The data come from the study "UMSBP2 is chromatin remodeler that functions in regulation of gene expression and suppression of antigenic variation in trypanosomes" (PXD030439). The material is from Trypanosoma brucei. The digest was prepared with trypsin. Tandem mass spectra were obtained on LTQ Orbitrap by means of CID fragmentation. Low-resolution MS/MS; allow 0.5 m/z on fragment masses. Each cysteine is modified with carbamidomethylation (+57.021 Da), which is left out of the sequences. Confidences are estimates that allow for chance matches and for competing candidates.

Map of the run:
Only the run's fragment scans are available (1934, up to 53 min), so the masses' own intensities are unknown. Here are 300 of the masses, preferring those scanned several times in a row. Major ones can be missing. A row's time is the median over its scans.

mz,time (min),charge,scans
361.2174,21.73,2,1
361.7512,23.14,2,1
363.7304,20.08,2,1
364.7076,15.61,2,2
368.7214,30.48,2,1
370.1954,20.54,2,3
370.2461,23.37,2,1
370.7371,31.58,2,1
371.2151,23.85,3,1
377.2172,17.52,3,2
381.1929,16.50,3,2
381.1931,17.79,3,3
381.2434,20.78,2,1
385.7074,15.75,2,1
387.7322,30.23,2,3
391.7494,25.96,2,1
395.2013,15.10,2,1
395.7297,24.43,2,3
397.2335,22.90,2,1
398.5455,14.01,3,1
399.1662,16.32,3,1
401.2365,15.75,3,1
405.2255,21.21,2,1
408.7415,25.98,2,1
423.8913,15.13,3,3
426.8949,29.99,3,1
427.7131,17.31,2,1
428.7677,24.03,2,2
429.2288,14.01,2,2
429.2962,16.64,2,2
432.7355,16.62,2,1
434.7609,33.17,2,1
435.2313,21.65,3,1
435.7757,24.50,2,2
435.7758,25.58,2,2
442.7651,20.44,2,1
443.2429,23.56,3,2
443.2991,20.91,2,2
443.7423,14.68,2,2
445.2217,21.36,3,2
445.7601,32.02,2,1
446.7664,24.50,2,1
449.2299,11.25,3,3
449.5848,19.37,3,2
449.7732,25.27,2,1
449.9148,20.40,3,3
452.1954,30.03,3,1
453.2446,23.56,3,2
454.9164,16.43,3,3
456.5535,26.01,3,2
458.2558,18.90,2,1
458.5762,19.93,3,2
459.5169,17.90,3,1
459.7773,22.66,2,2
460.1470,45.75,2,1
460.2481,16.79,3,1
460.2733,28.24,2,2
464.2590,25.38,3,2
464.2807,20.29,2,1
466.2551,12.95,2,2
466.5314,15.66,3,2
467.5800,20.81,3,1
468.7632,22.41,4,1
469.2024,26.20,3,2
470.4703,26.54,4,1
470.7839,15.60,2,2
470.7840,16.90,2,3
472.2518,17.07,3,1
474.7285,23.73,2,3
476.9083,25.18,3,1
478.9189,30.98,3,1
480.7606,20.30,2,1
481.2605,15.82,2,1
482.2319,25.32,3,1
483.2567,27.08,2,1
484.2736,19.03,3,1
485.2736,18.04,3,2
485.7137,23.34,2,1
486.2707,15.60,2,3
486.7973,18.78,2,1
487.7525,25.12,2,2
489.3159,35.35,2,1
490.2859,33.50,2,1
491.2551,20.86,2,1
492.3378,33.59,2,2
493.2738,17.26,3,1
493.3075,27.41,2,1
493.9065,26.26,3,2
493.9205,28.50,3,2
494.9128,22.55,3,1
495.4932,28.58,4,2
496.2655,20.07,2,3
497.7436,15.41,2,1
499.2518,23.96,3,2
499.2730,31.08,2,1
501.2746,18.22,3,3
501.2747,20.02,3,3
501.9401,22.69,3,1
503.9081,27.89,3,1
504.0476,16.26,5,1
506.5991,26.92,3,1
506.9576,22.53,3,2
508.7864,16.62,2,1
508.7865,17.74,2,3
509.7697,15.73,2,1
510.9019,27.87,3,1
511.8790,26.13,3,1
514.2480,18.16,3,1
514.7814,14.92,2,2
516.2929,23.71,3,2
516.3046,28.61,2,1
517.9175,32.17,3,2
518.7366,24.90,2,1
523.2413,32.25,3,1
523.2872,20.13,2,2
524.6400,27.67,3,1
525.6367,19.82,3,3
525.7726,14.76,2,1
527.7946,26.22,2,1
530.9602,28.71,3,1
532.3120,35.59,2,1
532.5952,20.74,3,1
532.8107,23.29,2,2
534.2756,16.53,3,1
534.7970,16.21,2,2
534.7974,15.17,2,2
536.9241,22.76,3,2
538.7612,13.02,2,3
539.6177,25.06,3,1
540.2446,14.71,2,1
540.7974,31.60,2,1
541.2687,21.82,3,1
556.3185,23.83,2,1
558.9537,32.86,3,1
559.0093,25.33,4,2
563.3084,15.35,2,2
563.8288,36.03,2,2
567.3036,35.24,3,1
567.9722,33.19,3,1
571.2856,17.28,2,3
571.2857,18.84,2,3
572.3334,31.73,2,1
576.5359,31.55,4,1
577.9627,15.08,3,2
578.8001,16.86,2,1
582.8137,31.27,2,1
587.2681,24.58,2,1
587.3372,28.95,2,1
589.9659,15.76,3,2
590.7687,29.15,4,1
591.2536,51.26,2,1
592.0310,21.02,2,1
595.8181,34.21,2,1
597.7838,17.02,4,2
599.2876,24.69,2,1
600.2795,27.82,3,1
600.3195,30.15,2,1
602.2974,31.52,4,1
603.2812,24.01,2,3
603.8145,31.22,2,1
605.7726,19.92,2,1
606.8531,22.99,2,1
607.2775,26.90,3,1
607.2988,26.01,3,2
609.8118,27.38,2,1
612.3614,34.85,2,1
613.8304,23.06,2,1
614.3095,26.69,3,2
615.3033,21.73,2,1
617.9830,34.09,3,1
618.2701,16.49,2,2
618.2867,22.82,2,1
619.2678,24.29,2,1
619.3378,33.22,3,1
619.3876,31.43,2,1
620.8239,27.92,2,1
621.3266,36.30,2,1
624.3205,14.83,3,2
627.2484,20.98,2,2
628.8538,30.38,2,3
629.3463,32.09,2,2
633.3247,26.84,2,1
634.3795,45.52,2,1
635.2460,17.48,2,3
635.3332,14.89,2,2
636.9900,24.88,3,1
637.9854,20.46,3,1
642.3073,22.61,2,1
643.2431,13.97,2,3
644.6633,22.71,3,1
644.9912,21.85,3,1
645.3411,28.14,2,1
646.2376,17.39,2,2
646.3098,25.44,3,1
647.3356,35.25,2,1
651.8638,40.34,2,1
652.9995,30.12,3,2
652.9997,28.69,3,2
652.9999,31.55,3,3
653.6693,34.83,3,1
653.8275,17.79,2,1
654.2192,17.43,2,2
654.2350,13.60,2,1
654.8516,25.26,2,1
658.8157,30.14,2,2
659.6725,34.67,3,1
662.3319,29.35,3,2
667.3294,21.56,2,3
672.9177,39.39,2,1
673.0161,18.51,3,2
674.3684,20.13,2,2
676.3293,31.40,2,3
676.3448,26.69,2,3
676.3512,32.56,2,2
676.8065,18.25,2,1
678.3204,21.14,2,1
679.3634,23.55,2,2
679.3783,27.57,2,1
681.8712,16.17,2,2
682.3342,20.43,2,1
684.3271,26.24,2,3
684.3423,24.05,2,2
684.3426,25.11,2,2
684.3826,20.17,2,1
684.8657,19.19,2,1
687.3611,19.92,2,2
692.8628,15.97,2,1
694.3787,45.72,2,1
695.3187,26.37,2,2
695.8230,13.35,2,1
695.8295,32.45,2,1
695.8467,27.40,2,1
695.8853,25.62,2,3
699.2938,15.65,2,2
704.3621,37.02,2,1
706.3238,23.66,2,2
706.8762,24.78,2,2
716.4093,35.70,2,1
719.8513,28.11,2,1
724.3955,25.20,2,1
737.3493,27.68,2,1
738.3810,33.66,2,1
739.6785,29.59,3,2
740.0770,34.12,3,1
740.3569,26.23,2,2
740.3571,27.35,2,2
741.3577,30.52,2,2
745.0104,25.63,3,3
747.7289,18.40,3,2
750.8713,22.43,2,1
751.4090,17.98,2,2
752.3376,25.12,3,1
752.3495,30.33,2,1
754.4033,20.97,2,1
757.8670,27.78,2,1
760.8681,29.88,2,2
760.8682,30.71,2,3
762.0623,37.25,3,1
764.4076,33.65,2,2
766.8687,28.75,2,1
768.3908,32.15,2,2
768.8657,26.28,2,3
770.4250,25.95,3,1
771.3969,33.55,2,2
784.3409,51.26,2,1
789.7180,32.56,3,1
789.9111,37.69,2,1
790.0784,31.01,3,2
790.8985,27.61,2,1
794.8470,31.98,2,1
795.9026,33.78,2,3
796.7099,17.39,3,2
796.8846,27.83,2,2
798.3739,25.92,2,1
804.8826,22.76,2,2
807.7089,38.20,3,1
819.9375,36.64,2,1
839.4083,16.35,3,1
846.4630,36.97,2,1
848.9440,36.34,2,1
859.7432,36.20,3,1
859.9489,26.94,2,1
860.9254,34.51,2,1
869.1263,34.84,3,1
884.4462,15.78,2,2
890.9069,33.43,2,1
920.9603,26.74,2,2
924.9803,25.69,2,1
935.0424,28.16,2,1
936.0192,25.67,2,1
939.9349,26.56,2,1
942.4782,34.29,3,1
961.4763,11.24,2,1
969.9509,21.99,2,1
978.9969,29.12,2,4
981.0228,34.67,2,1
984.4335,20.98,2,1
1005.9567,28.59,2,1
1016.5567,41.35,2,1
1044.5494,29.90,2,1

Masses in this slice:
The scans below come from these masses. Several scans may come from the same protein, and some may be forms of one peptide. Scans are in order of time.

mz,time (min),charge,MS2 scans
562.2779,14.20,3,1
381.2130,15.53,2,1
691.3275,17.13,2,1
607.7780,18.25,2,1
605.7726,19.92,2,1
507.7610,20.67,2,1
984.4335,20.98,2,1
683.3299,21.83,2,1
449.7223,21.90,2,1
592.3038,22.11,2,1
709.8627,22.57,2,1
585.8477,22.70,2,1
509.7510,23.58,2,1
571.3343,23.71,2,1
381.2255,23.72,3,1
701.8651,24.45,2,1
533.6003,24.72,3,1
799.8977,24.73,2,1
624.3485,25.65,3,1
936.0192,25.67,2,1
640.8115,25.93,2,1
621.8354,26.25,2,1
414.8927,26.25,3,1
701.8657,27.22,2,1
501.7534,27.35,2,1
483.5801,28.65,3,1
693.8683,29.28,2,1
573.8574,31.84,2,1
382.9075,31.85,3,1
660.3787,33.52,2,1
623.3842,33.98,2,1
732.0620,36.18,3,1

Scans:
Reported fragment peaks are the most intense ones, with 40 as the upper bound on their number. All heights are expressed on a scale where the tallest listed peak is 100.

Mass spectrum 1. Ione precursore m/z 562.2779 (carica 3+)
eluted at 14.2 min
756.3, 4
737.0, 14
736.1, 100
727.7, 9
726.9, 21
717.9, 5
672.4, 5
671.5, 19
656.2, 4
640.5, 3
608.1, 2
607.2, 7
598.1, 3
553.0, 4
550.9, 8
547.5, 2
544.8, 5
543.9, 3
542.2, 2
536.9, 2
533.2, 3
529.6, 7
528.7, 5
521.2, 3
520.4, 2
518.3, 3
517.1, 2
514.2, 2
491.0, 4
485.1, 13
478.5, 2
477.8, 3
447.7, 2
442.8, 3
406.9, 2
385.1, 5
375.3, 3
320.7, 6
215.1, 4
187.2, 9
Top candidate: TIEEEEADKHKAER
Estimated confidence: very strong
Source protein: Eukaryotic translation initiation factor 3 subunit A (Tb07.2F2.320, Q57VK2)
Fragment assignments: 375.3 is y3, 640.5 is y5, 477.8 is y8++, 671.5 is y11++, 736.1 is y12++, 215.1 is b2, 726.9 is y12-H2O++, 187.2 is a2, 485.1 is y12-H2O+++ or y4-H2O

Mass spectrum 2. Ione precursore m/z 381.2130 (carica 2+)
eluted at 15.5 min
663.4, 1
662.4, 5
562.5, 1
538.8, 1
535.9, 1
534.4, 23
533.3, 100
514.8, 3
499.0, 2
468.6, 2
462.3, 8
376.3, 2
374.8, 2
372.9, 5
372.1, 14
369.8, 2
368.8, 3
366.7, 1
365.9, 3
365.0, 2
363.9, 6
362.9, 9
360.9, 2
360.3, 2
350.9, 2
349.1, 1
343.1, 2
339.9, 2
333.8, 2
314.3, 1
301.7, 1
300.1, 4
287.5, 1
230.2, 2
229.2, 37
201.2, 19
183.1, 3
Top candidate: VEASSLR
Estimated confidence: strong
Source protein: Eukaryotic translation initiation factor 3 subunit A (Tb07.2F2.320, Q57VK2)
Fragment assignments: 462.3 is y4, 533.3 is y5, 662.4 is y6, 229.2 is b2, 300.1 is b3, 201.2 is a2, 372.1 is parent-H2O++, 534.4 is y5 13C, 663.4 is y6 13C

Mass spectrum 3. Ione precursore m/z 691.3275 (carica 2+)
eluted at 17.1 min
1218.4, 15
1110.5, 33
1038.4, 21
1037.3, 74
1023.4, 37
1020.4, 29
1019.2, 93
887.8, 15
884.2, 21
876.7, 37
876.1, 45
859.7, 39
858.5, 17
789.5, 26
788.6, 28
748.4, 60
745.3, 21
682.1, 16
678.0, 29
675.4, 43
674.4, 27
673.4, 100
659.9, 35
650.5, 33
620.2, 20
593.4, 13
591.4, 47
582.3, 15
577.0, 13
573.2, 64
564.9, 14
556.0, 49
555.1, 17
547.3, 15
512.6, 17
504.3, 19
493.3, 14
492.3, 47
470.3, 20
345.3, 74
Top candidate: EAASFQQQM[Oxidation]PTK
Estimated confidence: very strong
Source protein: Eukaryotic translation initiation factor 3 subunit A (Tb07.2F2.320, Q57VK2)
Fragment assignments: 345.3 is y3, 492.3 is y4, 620.2 is y5, 748.4 is y6, 876.7 is y7, 1023.4 is y8, 512.6 is y8++, 1110.5 is y9, 556.0 is y9++, 591.4 is y10++, 1037.3 is b9, 858.5 is y7-H2O, 745.3 is b7-NH3, 1218.4 is b11-NH3, 493.3 is y4 13C, 1038.4 is b9 13C

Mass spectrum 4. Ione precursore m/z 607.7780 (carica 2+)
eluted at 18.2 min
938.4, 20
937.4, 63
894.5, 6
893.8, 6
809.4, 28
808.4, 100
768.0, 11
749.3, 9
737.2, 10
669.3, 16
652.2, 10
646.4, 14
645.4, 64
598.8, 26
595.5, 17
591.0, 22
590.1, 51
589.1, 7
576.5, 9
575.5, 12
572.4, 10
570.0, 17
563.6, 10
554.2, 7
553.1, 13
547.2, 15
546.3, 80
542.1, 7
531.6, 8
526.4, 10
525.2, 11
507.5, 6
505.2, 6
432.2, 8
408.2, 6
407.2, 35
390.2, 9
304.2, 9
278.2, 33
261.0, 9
Top candidate: YNEYVNQER
Estimated confidence: very strong
Source protein: Eukaryotic translation initiation factor 3 subunit A (Tb07.2F2.320, Q57VK2)
Fragment assignments: 304.2 is y2, 432.2 is y3, 546.3 is y4, 645.4 is y5, 808.4 is y6, 937.4 is y7, 278.2 is b2, 407.2 is b3, 669.3 is b5, 390.2 is b3-NH3, 894.5 is b7-NH3, 598.8 is parent-H2O++, 408.2 is b3 13C, 547.2 is y4 13C, 646.4 is y5 13C, 809.4 is y6 13C, 938.4 is y7 13C

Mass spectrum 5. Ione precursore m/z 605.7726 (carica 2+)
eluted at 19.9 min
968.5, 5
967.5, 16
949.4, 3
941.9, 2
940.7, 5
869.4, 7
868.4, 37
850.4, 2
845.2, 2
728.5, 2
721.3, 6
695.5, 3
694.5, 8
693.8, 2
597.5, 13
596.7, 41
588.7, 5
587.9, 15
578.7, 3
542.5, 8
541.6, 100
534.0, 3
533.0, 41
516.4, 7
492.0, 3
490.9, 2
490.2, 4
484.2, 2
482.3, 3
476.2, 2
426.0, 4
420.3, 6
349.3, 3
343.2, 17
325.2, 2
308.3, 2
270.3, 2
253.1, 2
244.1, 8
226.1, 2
Top candidate: NEVFDGEASSR
Estimated confidence: very strong
Source protein: Eukaryotic translation initiation factor 3 subunit A (Tb07.2F2.320, Q57VK2)
Fragment assignments: 349.3 is y3, 420.3 is y4, 721.3 is y7, 868.4 is y8, 967.5 is y9, 244.1 is b2, 343.2 is b3, 490.2 is b4, 850.4 is y8-H2O, 226.1 is b2-H2O, 596.7 is parent-H2O++, 869.4 is y8 13C, 968.5 is y9 13C

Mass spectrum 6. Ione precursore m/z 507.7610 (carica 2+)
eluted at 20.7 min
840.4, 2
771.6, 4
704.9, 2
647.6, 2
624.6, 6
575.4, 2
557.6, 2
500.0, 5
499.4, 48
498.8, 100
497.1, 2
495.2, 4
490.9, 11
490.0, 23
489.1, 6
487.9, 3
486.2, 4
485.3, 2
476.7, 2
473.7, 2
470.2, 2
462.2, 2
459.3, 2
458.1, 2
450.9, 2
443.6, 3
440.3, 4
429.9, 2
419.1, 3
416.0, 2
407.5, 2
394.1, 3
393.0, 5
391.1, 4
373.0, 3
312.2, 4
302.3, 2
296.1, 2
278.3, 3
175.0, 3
Top candidate: ENFLAQHR
Estimated confidence: very strong
Source protein: Eukaryotic translation initiation factor 3 subunit A (Tb07.2F2.320, Q57VK2)
Fragment assignments: 175.0 is y1, 312.2 is y2, 440.3 is y3, 624.6 is y5, 771.6 is y6, 391.1 is b3, 575.4 is b5, 840.4 is b7, 486.2 is b4-H2O, 498.8 is parent-H2O++

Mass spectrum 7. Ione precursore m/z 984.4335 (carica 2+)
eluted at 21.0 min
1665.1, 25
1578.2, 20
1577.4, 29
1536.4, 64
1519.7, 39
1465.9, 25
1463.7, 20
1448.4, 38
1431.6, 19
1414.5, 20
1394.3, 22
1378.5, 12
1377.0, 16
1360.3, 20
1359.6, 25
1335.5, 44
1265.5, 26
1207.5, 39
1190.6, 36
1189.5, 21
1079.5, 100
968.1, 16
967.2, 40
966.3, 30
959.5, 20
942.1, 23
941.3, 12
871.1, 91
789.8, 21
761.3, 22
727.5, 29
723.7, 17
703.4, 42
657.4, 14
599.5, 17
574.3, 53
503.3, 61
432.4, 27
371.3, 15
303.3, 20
Top candidate: NLYNQQQSCEEAAEQR
Estimated confidence: very strong
Source protein: Eukaryotic translation initiation factor 3 subunit A (Tb07.2F2.320, Q57VK2)
Fragment assignments: 303.3 is y2, 432.4 is y3, 503.3 is y4, 574.3 is y5, 703.4 is y6, 1079.5 is y9, 1207.5 is y10, 1335.5 is y11, 1463.7 is y12, 1577.4 is y13, 789.8 is y13++, 871.1 is y14++, 761.3 is b6, 1265.5 is b10, 1394.3 is b11, 1536.4 is b13, 1189.5 is y10-H2O, 959.5 is b8-NH3, 1519.7 is b13-NH3

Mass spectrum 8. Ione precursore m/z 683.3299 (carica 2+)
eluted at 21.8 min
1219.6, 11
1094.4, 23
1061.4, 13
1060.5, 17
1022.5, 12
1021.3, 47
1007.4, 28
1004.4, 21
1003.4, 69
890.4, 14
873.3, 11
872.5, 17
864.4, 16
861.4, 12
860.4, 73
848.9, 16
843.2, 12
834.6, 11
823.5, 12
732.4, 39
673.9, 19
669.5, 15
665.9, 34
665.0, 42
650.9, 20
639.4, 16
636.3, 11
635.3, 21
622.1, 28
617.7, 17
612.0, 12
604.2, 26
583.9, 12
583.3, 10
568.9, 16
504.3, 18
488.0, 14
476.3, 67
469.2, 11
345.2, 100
Compared with scan 3, this peptide measures about 16.00 Da lighter. The peaks in common include scan 3's y3. Moved by the same mass: scan 3's b9 to 1021.3, y4 to 476.3, y5 to 604.2, y6 to 732.4, y7 to 860.4.
Top candidate: EAASFQQQMPTK
Estimated confidence: very strong
Source protein: Eukaryotic translation initiation factor 3 subunit A (Tb07.2F2.320, Q57VK2)
Fragment assignments: 345.2 is y3, 476.3 is y4, 604.2 is y5, 732.4 is y6, 860.4 is y7, 1007.4 is y8, 504.3 is y8++, 1094.4 is y9, 583.3 is y10++, 890.4 is b8, 1021.3 is b9, 488.0 is b5-H2O, 872.5 is b8-H2O, 1003.4 is b9-H2O, 1219.6 is b11 or y11-NH3, 861.4 is y7 13C

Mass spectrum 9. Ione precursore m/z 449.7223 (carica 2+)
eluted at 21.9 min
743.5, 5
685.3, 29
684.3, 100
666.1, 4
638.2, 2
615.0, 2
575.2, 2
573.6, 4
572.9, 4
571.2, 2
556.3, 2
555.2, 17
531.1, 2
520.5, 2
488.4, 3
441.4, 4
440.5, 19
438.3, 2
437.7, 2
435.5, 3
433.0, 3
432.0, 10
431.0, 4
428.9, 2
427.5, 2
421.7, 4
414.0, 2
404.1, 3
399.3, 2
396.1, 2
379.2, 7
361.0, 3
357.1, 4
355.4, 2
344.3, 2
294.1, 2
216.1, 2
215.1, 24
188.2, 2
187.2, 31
Top candidate: TLECFTK
Estimated confidence: strong
Source protein: Eukaryotic translation initiation factor 3 subunit A (Tb07.2F2.320, Q57VK2)
Fragment assignments: 555.2 is y4, 684.3 is y5, 215.1 is b2, 187.2 is a2, 440.5 is parent-H2O++, 556.3 is y4 13C, 685.3 is y5 13C

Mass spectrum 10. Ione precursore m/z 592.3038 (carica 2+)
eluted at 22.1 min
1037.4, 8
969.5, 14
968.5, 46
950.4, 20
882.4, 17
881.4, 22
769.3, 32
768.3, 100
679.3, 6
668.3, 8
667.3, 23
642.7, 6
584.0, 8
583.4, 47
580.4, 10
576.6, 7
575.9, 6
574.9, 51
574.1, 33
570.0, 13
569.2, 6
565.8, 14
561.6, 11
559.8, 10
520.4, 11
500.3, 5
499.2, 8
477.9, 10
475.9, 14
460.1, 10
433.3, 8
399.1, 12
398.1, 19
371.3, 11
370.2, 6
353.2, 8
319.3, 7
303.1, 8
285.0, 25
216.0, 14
Top candidate: TNSITFSNATK
Estimated confidence: very strong
Source protein: Eukaryotic translation initiation factor 3 subunit A (Tb07.2F2.320, Q57VK2)
Fragment assignments: 319.3 is y3, 433.3 is y4, 520.4 is y5, 667.3 is y6, 768.3 is y7, 881.4 is y8, 968.5 is y9, 216.0 is b2, 303.1 is b3, 1037.4 is b10, 950.4 is y9-H2O, 475.9 is y9-H2O++, 285.0 is b3-H2O, 398.1 is b4-H2O, 499.2 is b5-H2O, 583.4 is parent-H2O++, 668.3 is y6 13C, 769.3 is y7 13C, 969.5 is y9 13C

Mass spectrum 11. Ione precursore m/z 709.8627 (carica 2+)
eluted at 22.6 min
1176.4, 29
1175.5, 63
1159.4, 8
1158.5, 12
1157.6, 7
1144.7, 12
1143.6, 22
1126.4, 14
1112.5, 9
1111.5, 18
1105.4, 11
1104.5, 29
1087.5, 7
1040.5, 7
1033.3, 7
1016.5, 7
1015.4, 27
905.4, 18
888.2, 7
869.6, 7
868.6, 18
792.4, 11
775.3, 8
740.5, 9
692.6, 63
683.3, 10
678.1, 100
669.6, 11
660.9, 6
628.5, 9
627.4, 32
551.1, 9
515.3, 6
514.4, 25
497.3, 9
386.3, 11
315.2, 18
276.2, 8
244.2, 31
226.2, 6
Top candidate: M[Oxidation]QQM[Oxidation]QLLQAAPK
Estimated confidence: very strong
Source protein: Eukaryotic translation initiation factor 3 subunit A (Tb07.2F2.320, Q57VK2)
Fragment assignments: 244.2 is y2, 315.2 is y3, 386.3 is y4, 514.4 is y5, 627.4 is y6, 740.5 is y7, 868.6 is y8, 1143.6 is y10, 276.2 is b2, 551.1 is b4, 792.4 is b6, 905.4 is b7, 1033.3 is b8, 1104.5 is b9, 1175.5 is b10, 226.2 is y2-H2O, 497.3 is y5-NH3, 775.3 is b6-NH3, 1087.5 is b9-NH3, 1157.6 is b10-H2O, 1158.5 is b10-NH3, 1015.4 is y9 or b8-H2O, 515.3 is y5 13C, 628.5 is y6 13C, 869.6 is y8 13C, 1105.4 is b9 13C, 1144.7 is y10 13C, 1159.4 is b10-NH3 13C, 1176.4 is b10 13C

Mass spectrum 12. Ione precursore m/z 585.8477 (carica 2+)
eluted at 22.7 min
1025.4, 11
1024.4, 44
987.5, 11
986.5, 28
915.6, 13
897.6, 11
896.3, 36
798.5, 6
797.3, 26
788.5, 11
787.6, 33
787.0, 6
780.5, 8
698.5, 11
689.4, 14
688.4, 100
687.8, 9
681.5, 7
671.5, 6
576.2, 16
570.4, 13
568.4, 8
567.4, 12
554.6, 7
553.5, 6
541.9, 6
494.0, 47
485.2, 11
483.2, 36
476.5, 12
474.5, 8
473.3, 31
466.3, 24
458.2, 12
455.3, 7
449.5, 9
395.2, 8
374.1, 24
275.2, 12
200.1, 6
Top candidate: AIAQVSQVVQK
Estimated confidence: very strong
Source protein: Eukaryotic translation initiation factor 3 subunit A (Tb07.2F2.320, Q57VK2)
Fragment assignments: 275.2 is y2, 374.1 is y3, 473.3 is y4, 688.4 is y6, 787.6 is y7, 915.6 is y8, 458.2 is y8++, 986.5 is y9, 494.0 is y9++, 483.2 is b5, 570.4 is b6, 698.5 is b7, 797.3 is b8, 896.3 is b9, 1024.4 is b10, 671.5 is y6-NH3, 449.5 is y8-H2O++, 466.3 is b5-NH3, 553.5 is b6-NH3, 681.5 is b7-NH3, 780.5 is b8-NH3, 474.5 is y4 13C, 689.4 is y6 13C, 788.5 is y7 13C, 798.5 is b8 13C, 987.5 is y9 13C, 1025.4 is b10 13C

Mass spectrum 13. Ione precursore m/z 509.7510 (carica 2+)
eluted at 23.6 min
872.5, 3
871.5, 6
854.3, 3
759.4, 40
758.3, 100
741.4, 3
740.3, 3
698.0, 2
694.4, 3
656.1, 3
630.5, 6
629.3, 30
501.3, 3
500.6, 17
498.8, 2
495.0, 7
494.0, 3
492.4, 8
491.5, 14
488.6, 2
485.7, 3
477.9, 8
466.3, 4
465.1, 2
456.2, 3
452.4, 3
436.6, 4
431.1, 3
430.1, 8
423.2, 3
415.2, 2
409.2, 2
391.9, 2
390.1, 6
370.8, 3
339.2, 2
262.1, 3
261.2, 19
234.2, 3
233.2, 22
Top candidate: FLEYM[Oxidation]ATK
Estimated confidence: very strong
Source protein: Eukaryotic translation initiation factor 3 subunit A (Tb07.2F2.320, Q57VK2)
Fragment assignments: 466.3 is y4, 629.3 is y5, 758.3 is y6, 871.5 is y7, 261.2 is b2, 390.1 is b3, 740.3 is y6-H2O, 233.2 is a2, 500.6 is parent-H2O++, 630.5 is y5 13C, 759.4 is y6 13C

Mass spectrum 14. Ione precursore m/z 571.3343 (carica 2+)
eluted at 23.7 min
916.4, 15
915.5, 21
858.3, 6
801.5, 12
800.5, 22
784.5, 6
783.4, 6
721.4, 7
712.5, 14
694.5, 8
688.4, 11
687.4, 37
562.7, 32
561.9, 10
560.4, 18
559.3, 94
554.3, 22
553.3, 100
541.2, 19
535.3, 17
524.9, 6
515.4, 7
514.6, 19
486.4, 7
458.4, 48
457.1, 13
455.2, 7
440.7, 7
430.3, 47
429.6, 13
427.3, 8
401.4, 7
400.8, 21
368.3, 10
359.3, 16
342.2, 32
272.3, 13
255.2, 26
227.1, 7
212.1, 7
Top candidate: LLDLKEAPSR
Estimated confidence: very strong
Source protein: Eukaryotic translation initiation factor 3 subunit A (Tb07.2F2.320, Q57VK2)
Fragment assignments: 359.3 is y3, 430.3 is y4, 559.3 is y5, 687.4 is y6, 800.5 is y7, 400.8 is y7++, 915.5 is y8, 458.4 is y8++, 227.1 is b2, 342.2 is b3, 455.2 is b4, 712.5 is b6, 440.7 is b8++, 694.5 is b6-H2O, 427.3 is a4, 562.7 is parent-H2O++, 560.4 is y5 13C, 688.4 is y6 13C, 801.5 is y7 13C, 916.4 is y8 13C

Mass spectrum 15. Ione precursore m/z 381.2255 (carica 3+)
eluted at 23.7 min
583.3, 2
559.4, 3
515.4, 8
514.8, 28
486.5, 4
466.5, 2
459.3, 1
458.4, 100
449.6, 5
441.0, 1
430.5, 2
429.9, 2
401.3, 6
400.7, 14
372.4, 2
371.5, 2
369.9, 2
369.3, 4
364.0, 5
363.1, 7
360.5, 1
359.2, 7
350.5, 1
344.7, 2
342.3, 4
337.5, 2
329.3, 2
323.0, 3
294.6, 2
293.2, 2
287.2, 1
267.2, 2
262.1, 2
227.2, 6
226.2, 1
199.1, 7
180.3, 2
Same neutral mass as scan 14, in a different charge state and at about the same time. The peaks in common include scan 14's b2, y3, y5, y7++ and y8++.
Top candidate: LLDLKEAPSR
Estimated confidence: very strong
Source protein: Eukaryotic translation initiation factor 3 subunit A (Tb07.2F2.320, Q57VK2)
Fragment assignments: 359.2 is y3, 180.3 is y3++, 559.4 is y5, 400.7 is y7++, 458.4 is y8++, 514.8 is y9++, 227.2 is b2, 199.1 is a2

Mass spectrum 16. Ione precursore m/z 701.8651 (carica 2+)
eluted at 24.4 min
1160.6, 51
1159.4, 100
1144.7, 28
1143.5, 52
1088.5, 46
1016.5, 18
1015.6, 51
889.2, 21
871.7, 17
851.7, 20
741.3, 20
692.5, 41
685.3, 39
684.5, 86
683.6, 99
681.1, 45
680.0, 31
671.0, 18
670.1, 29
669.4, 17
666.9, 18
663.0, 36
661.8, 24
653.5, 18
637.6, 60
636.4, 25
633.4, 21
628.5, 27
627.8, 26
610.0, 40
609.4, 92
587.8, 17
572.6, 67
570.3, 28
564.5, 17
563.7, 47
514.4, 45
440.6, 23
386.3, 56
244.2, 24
Relative to scan 11, the neutral mass is about 16.00 Da lighter. The peaks in common include scan 11's y2, y4, y5 and y10. Shifted by that mass: scan 11's b7 to 889.2, b9 to 1088.5, b10 to 1159.4.
Top candidate: MQQM[Oxidation]QLLQAAPK
Estimated confidence: very strong
Source protein: Eukaryotic translation initiation factor 3 subunit A (Tb07.2F2.320, Q57VK2)
Fragment assignments: 244.2 is y2, 386.3 is y4, 514.4 is y5, 1015.6 is y9, 1143.5 is y10, 572.6 is y10++, 636.4 is y11++, 889.2 is b7, 1088.5 is b9, 1159.4 is b10, 692.5 is parent-H2O++, 1016.5 is y9 13C, 1160.6 is b10 13C

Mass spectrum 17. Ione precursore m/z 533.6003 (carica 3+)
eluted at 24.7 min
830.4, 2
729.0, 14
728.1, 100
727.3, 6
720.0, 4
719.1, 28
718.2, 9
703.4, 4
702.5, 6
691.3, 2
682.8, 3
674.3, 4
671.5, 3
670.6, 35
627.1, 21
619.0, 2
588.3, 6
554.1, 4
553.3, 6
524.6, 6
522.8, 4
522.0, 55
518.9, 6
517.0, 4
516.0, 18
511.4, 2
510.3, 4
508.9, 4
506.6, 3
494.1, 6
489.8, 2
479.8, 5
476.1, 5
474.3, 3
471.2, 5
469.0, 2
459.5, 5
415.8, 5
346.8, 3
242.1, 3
Top candidate: GSDSFFQKNEQIAK
Estimated confidence: very strong
Source protein: Eukaryotic translation initiation factor 3 subunit A (Tb07.2F2.320, Q57VK2)
Fragment assignments: 459.5 is y4, 588.3 is y5, 702.5 is y6, 830.4 is y7, 415.8 is y7++, 627.1 is y10++, 670.6 is y11++, 728.1 is y12++, 719.1 is y12-H2O++, 242.1 is b3-H2O

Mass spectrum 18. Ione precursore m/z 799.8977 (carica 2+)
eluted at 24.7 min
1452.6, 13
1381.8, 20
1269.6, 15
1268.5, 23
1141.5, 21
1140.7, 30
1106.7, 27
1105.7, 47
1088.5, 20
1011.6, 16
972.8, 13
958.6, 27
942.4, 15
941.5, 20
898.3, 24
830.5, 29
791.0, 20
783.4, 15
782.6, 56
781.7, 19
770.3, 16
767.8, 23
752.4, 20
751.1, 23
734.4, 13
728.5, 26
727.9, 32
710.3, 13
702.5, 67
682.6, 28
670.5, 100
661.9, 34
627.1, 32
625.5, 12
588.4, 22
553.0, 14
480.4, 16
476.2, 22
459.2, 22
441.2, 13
Same neutral mass as scan 17, in a different charge state and at about the same time. Recurring here: scan 17's y4, y5, y6, y7, y10++, y11++ and y12++.
Top candidate: GSDSFFQKNEQIAK
Estimated confidence: very strong
Source protein: Eukaryotic translation initiation factor 3 subunit A (Tb07.2F2.320, Q57VK2)
Fragment assignments: 459.2 is y4, 588.4 is y5, 702.5 is y6, 830.5 is y7, 958.6 is y8, 1105.7 is y9, 627.1 is y10++, 670.5 is y11++, 727.9 is y12++, 1011.6 is b9, 1140.7 is b10, 1268.5 is b11, 1381.8 is b12, 1452.6 is b13, 476.2 is b5-H2O, 791.0 is parent-H2O++, 1106.7 is y9 13C, 1141.5 is b10 13C, 1269.6 is b11 13C

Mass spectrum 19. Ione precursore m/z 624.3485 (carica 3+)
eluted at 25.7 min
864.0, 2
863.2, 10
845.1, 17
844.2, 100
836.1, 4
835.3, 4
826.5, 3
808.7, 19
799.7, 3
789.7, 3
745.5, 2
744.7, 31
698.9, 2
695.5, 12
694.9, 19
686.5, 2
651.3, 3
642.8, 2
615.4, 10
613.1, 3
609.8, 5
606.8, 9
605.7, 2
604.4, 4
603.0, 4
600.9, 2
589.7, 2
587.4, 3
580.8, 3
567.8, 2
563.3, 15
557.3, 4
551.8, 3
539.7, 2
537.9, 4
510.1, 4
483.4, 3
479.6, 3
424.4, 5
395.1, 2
Compared with scan 12, the neutral mass is about 700.34 Da heavier. The peaks in common include scan 12's b5. Shifted by that mass, divided by the ion's charge: scan 12's y8++ to 808.7 (y14++ here), y9++ to 844.2 (y15++ here).
Top candidate: AIAQVSQVVQKDQSLEK
Estimated confidence: very strong
Source protein: Eukaryotic translation initiation factor 3 subunit A (Tb07.2F2.320, Q57VK2)
Fragment assignments: 604.4 is y5, 537.9 is y9++, 694.9 is y12++, 744.7 is y13++, 808.7 is y14++, 844.2 is y15++, 563.3 is y15+++, 483.4 is b5, 863.2 is b16++

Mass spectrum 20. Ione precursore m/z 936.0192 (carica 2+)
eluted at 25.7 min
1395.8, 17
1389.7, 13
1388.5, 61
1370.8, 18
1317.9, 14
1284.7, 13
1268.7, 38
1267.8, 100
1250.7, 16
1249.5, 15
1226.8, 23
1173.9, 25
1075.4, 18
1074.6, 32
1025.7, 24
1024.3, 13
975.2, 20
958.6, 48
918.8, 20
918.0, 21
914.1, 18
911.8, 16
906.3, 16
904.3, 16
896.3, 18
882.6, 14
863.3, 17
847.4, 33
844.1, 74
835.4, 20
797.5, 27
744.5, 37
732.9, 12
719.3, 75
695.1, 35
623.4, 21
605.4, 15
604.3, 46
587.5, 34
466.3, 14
The same neutral mass as scan 19, in a different charge state and at about the same time. Shared peaks include scan 19's y5, y12++, y13++ and y15++.
Top candidate: AIAQVSQVVQKDQSLEK
Estimated confidence: very strong
Source protein: Eukaryotic translation initiation factor 3 subunit A (Tb07.2F2.320, Q57VK2)
Fragment assignments: 604.3 is y5, 719.3 is y6, 847.4 is y7, 1074.6 is y9, 587.5 is y10++, 1388.5 is y12, 695.1 is y12++, 744.5 is y13++, 844.1 is y15++, 797.5 is b8, 896.3 is b9, 1024.3 is b10, 1267.8 is b12, 1395.8 is b13, 1284.7 is y11-NH3, 466.3 is b5-NH3, 1250.7 is b12-NH3, 605.4 is y5 13C, 1075.4 is y9 13C, 1268.7 is b12 13C

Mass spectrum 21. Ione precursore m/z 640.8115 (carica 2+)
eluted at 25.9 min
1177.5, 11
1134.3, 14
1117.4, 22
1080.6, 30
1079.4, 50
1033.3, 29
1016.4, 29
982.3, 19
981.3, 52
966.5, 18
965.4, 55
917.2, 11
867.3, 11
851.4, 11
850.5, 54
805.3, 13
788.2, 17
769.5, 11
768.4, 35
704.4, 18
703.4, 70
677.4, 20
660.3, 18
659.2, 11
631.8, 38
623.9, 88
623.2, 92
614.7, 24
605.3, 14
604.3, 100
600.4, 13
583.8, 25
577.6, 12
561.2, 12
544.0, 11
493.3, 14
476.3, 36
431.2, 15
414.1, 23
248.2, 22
Top candidate: NSNDFVQEVTK
Estimated confidence: very strong
Source protein: Eukaryotic translation initiation factor 3 subunit A (Tb07.2F2.320, Q57VK2)
Fragment assignments: 248.2 is y2, 476.3 is y4, 604.3 is y5, 703.4 is y6, 850.5 is y7, 965.4 is y8, 1079.4 is y9, 583.8 is y10++, 431.2 is b4, 677.4 is b6, 805.3 is b7, 1033.3 is b9, 1134.3 is b10, 414.1 is b4-NH3, 561.2 is b5-NH3, 659.2 is b6-H2O, 660.3 is b6-NH3, 788.2 is b7-NH3, 1016.4 is b9-NH3, 1117.4 is b10-NH3, 631.8 is parent-H2O++, 605.3 is y5 13C, 704.4 is y6 13C, 851.4 is y7 13C, 966.5 is y8 13C, 1080.6 is y9 13C

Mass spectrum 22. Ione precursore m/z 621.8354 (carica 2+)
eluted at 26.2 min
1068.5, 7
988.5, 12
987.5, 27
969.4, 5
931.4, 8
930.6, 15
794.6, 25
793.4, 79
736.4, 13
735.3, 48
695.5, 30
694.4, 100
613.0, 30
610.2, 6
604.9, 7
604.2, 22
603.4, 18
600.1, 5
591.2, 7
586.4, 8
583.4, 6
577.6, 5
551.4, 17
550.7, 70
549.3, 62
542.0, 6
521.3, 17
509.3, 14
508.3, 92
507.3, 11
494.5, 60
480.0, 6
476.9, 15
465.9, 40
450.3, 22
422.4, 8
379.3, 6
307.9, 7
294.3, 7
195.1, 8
Top candidate: AAIGHVADSFVR
Estimated confidence: very strong
Source protein: Eukaryotic translation initiation factor 3 subunit A (Tb07.2F2.320, Q57VK2)
Fragment assignments: 508.3 is y4, 694.4 is y6, 793.4 is y7, 930.6 is y8, 465.9 is y8++, 987.5 is y9, 494.5 is y9++, 550.7 is y10++, 586.4 is y11++, 450.3 is b5, 549.3 is b6, 735.3 is b8, 1068.5 is b11, 542.0 is y10-H2O++, 521.3 is a6, 613.0 is parent-H2O++, 509.3 is y4 13C, 695.5 is y6 13C, 736.4 is b8 13C, 794.6 is y7 13C, 931.4 is y8 13C, 988.5 is y9 13C

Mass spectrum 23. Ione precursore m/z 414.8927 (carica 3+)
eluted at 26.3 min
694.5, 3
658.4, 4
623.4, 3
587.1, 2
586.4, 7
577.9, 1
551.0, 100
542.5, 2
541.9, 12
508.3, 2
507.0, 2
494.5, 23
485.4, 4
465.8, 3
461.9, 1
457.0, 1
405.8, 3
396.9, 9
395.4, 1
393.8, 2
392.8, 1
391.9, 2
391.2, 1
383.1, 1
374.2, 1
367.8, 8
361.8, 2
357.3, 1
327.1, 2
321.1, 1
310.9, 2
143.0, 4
Same neutral mass as scan 22, in a different charge state and at about the same time. Recurring here: scan 22's y4, y6, y8++, y9++, y10++ and y11++.
Top candidate: AAIGHVADSFVR
Estimated confidence: very strong
Source protein: Eukaryotic translation initiation factor 3 subunit A (Tb07.2F2.320, Q57VK2)
Fragment assignments: 508.3 is y4, 623.4 is y5, 694.5 is y6, 465.8 is y8++, 494.5 is y9++, 551.0 is y10++, 367.8 is y10+++, 586.4 is y11++, 143.0 is b2, 541.9 is y10-H2O++

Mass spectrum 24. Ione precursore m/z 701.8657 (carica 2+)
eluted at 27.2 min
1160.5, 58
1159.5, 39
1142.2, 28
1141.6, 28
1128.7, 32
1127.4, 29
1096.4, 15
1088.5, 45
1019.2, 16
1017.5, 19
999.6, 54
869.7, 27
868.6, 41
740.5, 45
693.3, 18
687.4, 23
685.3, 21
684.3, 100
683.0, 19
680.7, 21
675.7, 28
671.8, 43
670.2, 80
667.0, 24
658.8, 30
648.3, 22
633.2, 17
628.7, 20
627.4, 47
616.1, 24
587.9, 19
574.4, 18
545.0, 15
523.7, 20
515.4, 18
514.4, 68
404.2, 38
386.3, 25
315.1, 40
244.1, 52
The same precursor as scan 16, but 3 min later. A modification may sit on another residue here, which would move the fragments between the two sites. Recurring here: that scan's b9, b10, y2, y4 and y5.
Top candidate: M[Oxidation]QQMQLLQAAPK
Estimated confidence: very strong
Source protein: Eukaryotic translation initiation factor 3 subunit A (Tb07.2F2.320, Q57VK2)
Fragment assignments: 244.1 is y2, 315.1 is y3, 386.3 is y4, 514.4 is y5, 627.4 is y6, 740.5 is y7, 868.6 is y8, 999.6 is y9, 1127.4 is y10, 404.2 is b3, 1017.5 is b8, 1088.5 is b9, 1159.5 is b10, 1141.6 is b10-H2O, 515.4 is y5 13C, 869.7 is y8 13C

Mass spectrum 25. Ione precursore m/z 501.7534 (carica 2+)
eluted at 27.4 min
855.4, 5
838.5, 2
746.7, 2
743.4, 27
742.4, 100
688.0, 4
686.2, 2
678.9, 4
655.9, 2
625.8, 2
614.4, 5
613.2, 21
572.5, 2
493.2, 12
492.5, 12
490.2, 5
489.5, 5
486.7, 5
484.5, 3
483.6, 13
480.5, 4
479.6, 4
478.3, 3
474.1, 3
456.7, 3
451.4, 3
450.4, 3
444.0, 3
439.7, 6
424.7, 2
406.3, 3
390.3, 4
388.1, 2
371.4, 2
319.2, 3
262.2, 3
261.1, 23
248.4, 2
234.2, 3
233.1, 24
Compared with scan 13, the neutral mass is about 16.00 Da lighter. Recurring here: scan 13's b2 and b3. Moved by the same mass: scan 13's y4 to 450.4, y5 to 613.2, y6 to 742.4, y7 to 855.4.
Top candidate: FLEYMATK
Estimated confidence: very strong
Source protein: Eukaryotic translation initiation factor 3 subunit A (Tb07.2F2.320, Q57VK2)
Fragment assignments: 319.2 is y3, 450.4 is y4, 613.2 is y5, 742.4 is y6, 855.4 is y7, 261.1 is b2, 390.3 is b3, 233.1 is a2, 614.4 is y5 13C, 743.4 is y6 13C

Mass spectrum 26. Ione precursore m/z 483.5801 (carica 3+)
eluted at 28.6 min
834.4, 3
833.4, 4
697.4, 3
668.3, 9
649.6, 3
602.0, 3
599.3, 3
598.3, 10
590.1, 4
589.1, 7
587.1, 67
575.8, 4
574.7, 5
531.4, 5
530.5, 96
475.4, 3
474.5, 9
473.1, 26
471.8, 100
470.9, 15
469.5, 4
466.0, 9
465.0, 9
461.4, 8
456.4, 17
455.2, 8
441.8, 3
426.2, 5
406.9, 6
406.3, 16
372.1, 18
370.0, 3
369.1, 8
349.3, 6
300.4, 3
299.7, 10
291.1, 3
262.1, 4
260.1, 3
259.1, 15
Top candidate: EM[Oxidation]LTFNVIGHSGK
Estimated confidence: very strong
Source protein: Eukaryotic translation initiation factor 3 subunit A (Tb07.2F2.320, Q57VK2)
Fragment assignments: 291.1 is y3, 598.3 is y6, 299.7 is y6++, 697.4 is y7, 349.3 is y7++, 406.3 is y8++, 530.5 is y10++, 587.1 is y11++, 426.2 is b7++, 470.9 is y9-H2O++, 259.1 is b2-H2O, 372.1 is b3-H2O, 473.1 is b4-H2O, 833.4 is b7-H2O, 599.3 is y6 13C

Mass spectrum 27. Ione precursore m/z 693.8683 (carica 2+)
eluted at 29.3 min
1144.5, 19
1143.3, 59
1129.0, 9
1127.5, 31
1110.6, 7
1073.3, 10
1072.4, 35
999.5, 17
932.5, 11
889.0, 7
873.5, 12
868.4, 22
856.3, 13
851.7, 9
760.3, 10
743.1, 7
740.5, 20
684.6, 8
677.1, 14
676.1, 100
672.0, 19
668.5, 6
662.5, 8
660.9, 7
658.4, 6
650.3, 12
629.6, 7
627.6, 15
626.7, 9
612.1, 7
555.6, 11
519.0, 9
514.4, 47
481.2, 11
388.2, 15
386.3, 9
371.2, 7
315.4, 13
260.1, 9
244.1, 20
Compared with scan 16, the neutral mass is about 15.99 Da lighter. The peaks in common include that scan's y2, y4 and y5. Shifted by that mass: that scan's b7 to 873.5, b9 to 1072.4, b10 to 1143.3, y9 to 999.5, y10 to 1127.5.
Top candidate: MQQMQLLQAAPK
Estimated confidence: very strong
Source protein: Eukaryotic translation initiation factor 3 subunit A (Tb07.2F2.320, Q57VK2)
Fragment assignments: 244.1 is y2, 315.4 is y3, 386.3 is y4, 514.4 is y5, 627.6 is y6, 740.5 is y7, 868.4 is y8, 999.5 is y9, 1127.5 is y10, 260.1 is b2, 388.2 is b3, 519.0 is b4, 760.3 is b6, 873.5 is b7, 1072.4 is b9, 1143.3 is b10, 1110.6 is y10-NH3, 371.2 is b3-NH3, 743.1 is b6-NH3, 856.3 is b7-NH3, 684.6 is parent-H2O++, 1073.3 is b9 13C, 1144.5 is b10 13C

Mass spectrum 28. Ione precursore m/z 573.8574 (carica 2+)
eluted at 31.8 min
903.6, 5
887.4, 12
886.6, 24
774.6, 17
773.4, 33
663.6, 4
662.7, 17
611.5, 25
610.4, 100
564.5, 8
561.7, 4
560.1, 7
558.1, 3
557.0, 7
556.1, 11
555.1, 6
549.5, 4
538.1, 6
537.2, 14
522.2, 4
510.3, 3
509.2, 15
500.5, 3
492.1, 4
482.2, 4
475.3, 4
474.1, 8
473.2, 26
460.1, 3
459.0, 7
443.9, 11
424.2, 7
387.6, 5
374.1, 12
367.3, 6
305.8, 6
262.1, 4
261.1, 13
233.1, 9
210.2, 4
Top candidate: FLLYPIRPK
Estimated confidence: very strong
Source protein: Eukaryotic translation initiation factor 3 subunit A (Tb07.2F2.320, Q57VK2)
Fragment assignments: 610.4 is y5, 305.8 is y5++, 773.4 is y6, 886.6 is y7, 443.9 is y7++, 500.5 is y8++, 261.1 is b2, 374.1 is b3, 537.2 is b4, 903.6 is b7, 233.1 is a2, 538.1 is b4 13C, 611.5 is y5 13C, 774.6 is y6 13C

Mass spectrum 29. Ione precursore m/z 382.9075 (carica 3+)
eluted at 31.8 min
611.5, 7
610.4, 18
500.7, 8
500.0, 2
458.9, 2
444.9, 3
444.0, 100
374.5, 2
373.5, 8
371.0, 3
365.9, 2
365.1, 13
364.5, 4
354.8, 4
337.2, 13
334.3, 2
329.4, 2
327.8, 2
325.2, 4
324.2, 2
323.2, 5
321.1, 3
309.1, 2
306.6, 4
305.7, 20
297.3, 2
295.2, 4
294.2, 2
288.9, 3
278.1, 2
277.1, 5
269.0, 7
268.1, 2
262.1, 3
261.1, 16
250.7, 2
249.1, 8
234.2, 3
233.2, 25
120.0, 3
Same neutral mass as scan 28, in a different charge state and at about the same time. Recurring here: scan 28's b2, y5, y5++ and y7++.
Top candidate: FLLYPIRPK
Estimated confidence: very strong
Source protein: Eukaryotic translation initiation factor 3 subunit A (Tb07.2F2.320, Q57VK2)
Fragment assignments: 610.4 is y5, 305.7 is y5++, 444.0 is y7++, 261.1 is b2, 365.1 is b6-H2O++, 233.2 is a2, 611.5 is y5 13C

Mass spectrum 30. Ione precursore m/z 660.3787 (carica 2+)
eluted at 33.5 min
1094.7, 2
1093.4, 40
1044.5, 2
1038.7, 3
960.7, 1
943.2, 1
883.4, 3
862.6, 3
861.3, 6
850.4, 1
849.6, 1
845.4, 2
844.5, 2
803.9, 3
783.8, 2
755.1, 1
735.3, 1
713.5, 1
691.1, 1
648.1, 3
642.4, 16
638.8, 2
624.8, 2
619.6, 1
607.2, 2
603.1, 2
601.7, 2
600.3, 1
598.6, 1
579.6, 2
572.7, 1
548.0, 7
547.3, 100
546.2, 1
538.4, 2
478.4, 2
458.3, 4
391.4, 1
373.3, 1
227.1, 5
Top candidate: LLPIYLETTEK
Estimated confidence: very strong
Source protein: Eukaryotic translation initiation factor 3 subunit A (Tb07.2F2.320, Q57VK2)
Fragment assignments: 607.2 is y5, 883.4 is y7, 1093.4 is y9, 547.3 is y9++, 227.1 is b2, 600.3 is b5, 1044.5 is b9

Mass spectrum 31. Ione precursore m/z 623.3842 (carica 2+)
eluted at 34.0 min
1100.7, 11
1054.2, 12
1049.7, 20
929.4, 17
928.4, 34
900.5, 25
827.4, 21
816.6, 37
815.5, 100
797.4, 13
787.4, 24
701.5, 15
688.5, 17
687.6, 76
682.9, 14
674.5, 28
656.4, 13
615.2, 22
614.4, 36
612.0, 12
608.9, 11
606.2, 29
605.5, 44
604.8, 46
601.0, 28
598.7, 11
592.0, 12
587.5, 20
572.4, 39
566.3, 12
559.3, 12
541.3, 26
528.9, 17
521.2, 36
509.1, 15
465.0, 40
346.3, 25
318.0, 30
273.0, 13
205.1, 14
Top candidate: GFLIKDIIAQK
Estimated confidence: very strong
Source protein: Eukaryotic translation initiation factor 3 subunit A (Tb07.2F2.320, Q57VK2)
Fragment assignments: 346.3 is y3, 572.4 is y5, 687.6 is y6, 815.5 is y7, 928.4 is y8, 465.0 is y8++, 521.2 is y9++, 205.1 is b2, 318.0 is b3, 559.3 is b5, 674.5 is b6, 787.4 is b7, 900.5 is b8, 797.4 is y7-H2O, 541.3 is b5-H2O, 656.4 is b6-H2O, 614.4 is parent-H2O++, 688.5 is y6 13C, 816.6 is y7 13C, 929.4 is y8 13C

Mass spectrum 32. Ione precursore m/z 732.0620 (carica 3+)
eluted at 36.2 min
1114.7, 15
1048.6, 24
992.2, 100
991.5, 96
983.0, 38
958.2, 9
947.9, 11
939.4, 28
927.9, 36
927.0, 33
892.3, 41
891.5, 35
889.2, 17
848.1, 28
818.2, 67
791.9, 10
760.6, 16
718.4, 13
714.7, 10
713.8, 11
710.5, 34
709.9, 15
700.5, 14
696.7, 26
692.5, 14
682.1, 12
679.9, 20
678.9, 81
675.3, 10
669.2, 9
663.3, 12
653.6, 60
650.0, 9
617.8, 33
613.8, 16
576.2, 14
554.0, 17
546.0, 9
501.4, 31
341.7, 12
Top candidate: VLEAFDTLAQHVQLQPAASR
Estimated confidence: very strong
Source protein: Eukaryotic translation initiation factor 3 subunit A (Tb07.2F2.320, Q57VK2)
Fragment assignments: 501.4 is y5, 554.0 is y10++, 617.8 is y11++, 653.6 is y12++, 709.9 is y13++, 760.6 is y14++, 818.2 is y15++, 546.0 is y15+++, 891.5 is y16++, 927.0 is y17++, 991.5 is y18++, 675.3 is b6, 613.8 is b11++, 663.3 is b12++, 958.2 is b18-H2O++

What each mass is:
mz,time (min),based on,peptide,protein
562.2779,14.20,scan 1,TIEEEEADKHKAER,Tb07.2F2.320
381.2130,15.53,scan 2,VEASSLR,Tb07.2F2.320
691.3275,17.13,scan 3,EAASFQQQM[Oxidation]PTK,Tb07.2F2.320
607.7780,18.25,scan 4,YNEYVNQER,Tb07.2F2.320
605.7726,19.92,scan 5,NEVFDGEASSR,Tb07.2F2.320
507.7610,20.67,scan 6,ENFLAQHR,Tb07.2F2.320
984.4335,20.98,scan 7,NLYNQQQSCEEAAEQR,Tb07.2F2.320
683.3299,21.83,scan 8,EAASFQQQMPTK,Tb07.2F2.320
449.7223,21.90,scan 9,TLECFTK,Tb07.2F2.320
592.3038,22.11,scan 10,TNSITFSNATK,Tb07.2F2.320
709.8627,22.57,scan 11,M[Oxidation]QQM[Oxidation]QLLQAAPK,Tb07.2F2.320
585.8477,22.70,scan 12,AIAQVSQVVQK,Tb07.2F2.320
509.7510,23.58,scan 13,FLEYM[Oxidation]ATK,Tb07.2F2.320
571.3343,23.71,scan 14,LLDLKEAPSR,Tb07.2F2.320
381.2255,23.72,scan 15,LLDLKEAPSR,Tb07.2F2.320
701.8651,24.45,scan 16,MQQM[Oxidation]QLLQAAPK,Tb07.2F2.320
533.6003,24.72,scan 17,GSDSFFQKNEQIAK,Tb07.2F2.320
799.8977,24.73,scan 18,GSDSFFQKNEQIAK,Tb07.2F2.320
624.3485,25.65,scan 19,AIAQVSQVVQKDQSLEK,Tb07.2F2.320
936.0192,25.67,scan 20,AIAQVSQVVQKDQSLEK,Tb07.2F2.320
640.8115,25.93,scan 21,NSNDFVQEVTK,Tb07.2F2.320
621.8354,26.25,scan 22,AAIGHVADSFVR,Tb07.2F2.320
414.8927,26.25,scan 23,AAIGHVADSFVR,Tb07.2F2.320
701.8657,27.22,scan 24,M[Oxidation]QQMQLLQAAPK,Tb07.2F2.320
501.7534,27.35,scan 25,FLEYMATK,Tb07.2F2.320
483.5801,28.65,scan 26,EM[Oxidation]LTFNVIGHSGK,Tb07.2F2.320
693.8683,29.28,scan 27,MQQMQLLQAAPK,Tb07.2F2.320
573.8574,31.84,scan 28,FLLYPIRPK,Tb07.2F2.320
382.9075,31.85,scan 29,FLLYPIRPK,Tb07.2F2.320
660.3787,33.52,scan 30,LLPIYLETTEK,Tb07.2F2.320
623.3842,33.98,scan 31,GFLIKDIIAQK,Tb07.2F2.320
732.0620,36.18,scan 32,VLEAFDTLAQHVQLQPAASR,Tb07.2F2.320

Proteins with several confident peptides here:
- Scans 1, 2, 3, 4, 5, 6, 7, 8, 9, 10, 11, 12, 13, 14, 15, 16, 17, 18, 19, 20, 21, 22, 23, 24, 25, 26, 27, 28, 29, 30, 31 and 32: 22 peptides of Eukaryotic translation initiation factor 3 subunit A (Tb07.2F2.320, Q57VK2). These scans cover residues 159-182, 194-205, 210-218, 271-277, 354-377, 384-395, 406-433, 446-453, 457-463, 496-506, 509-528, 547-562, 604-612, 626-647, 684-697, 702-709 and 728-739 of its 762 residues.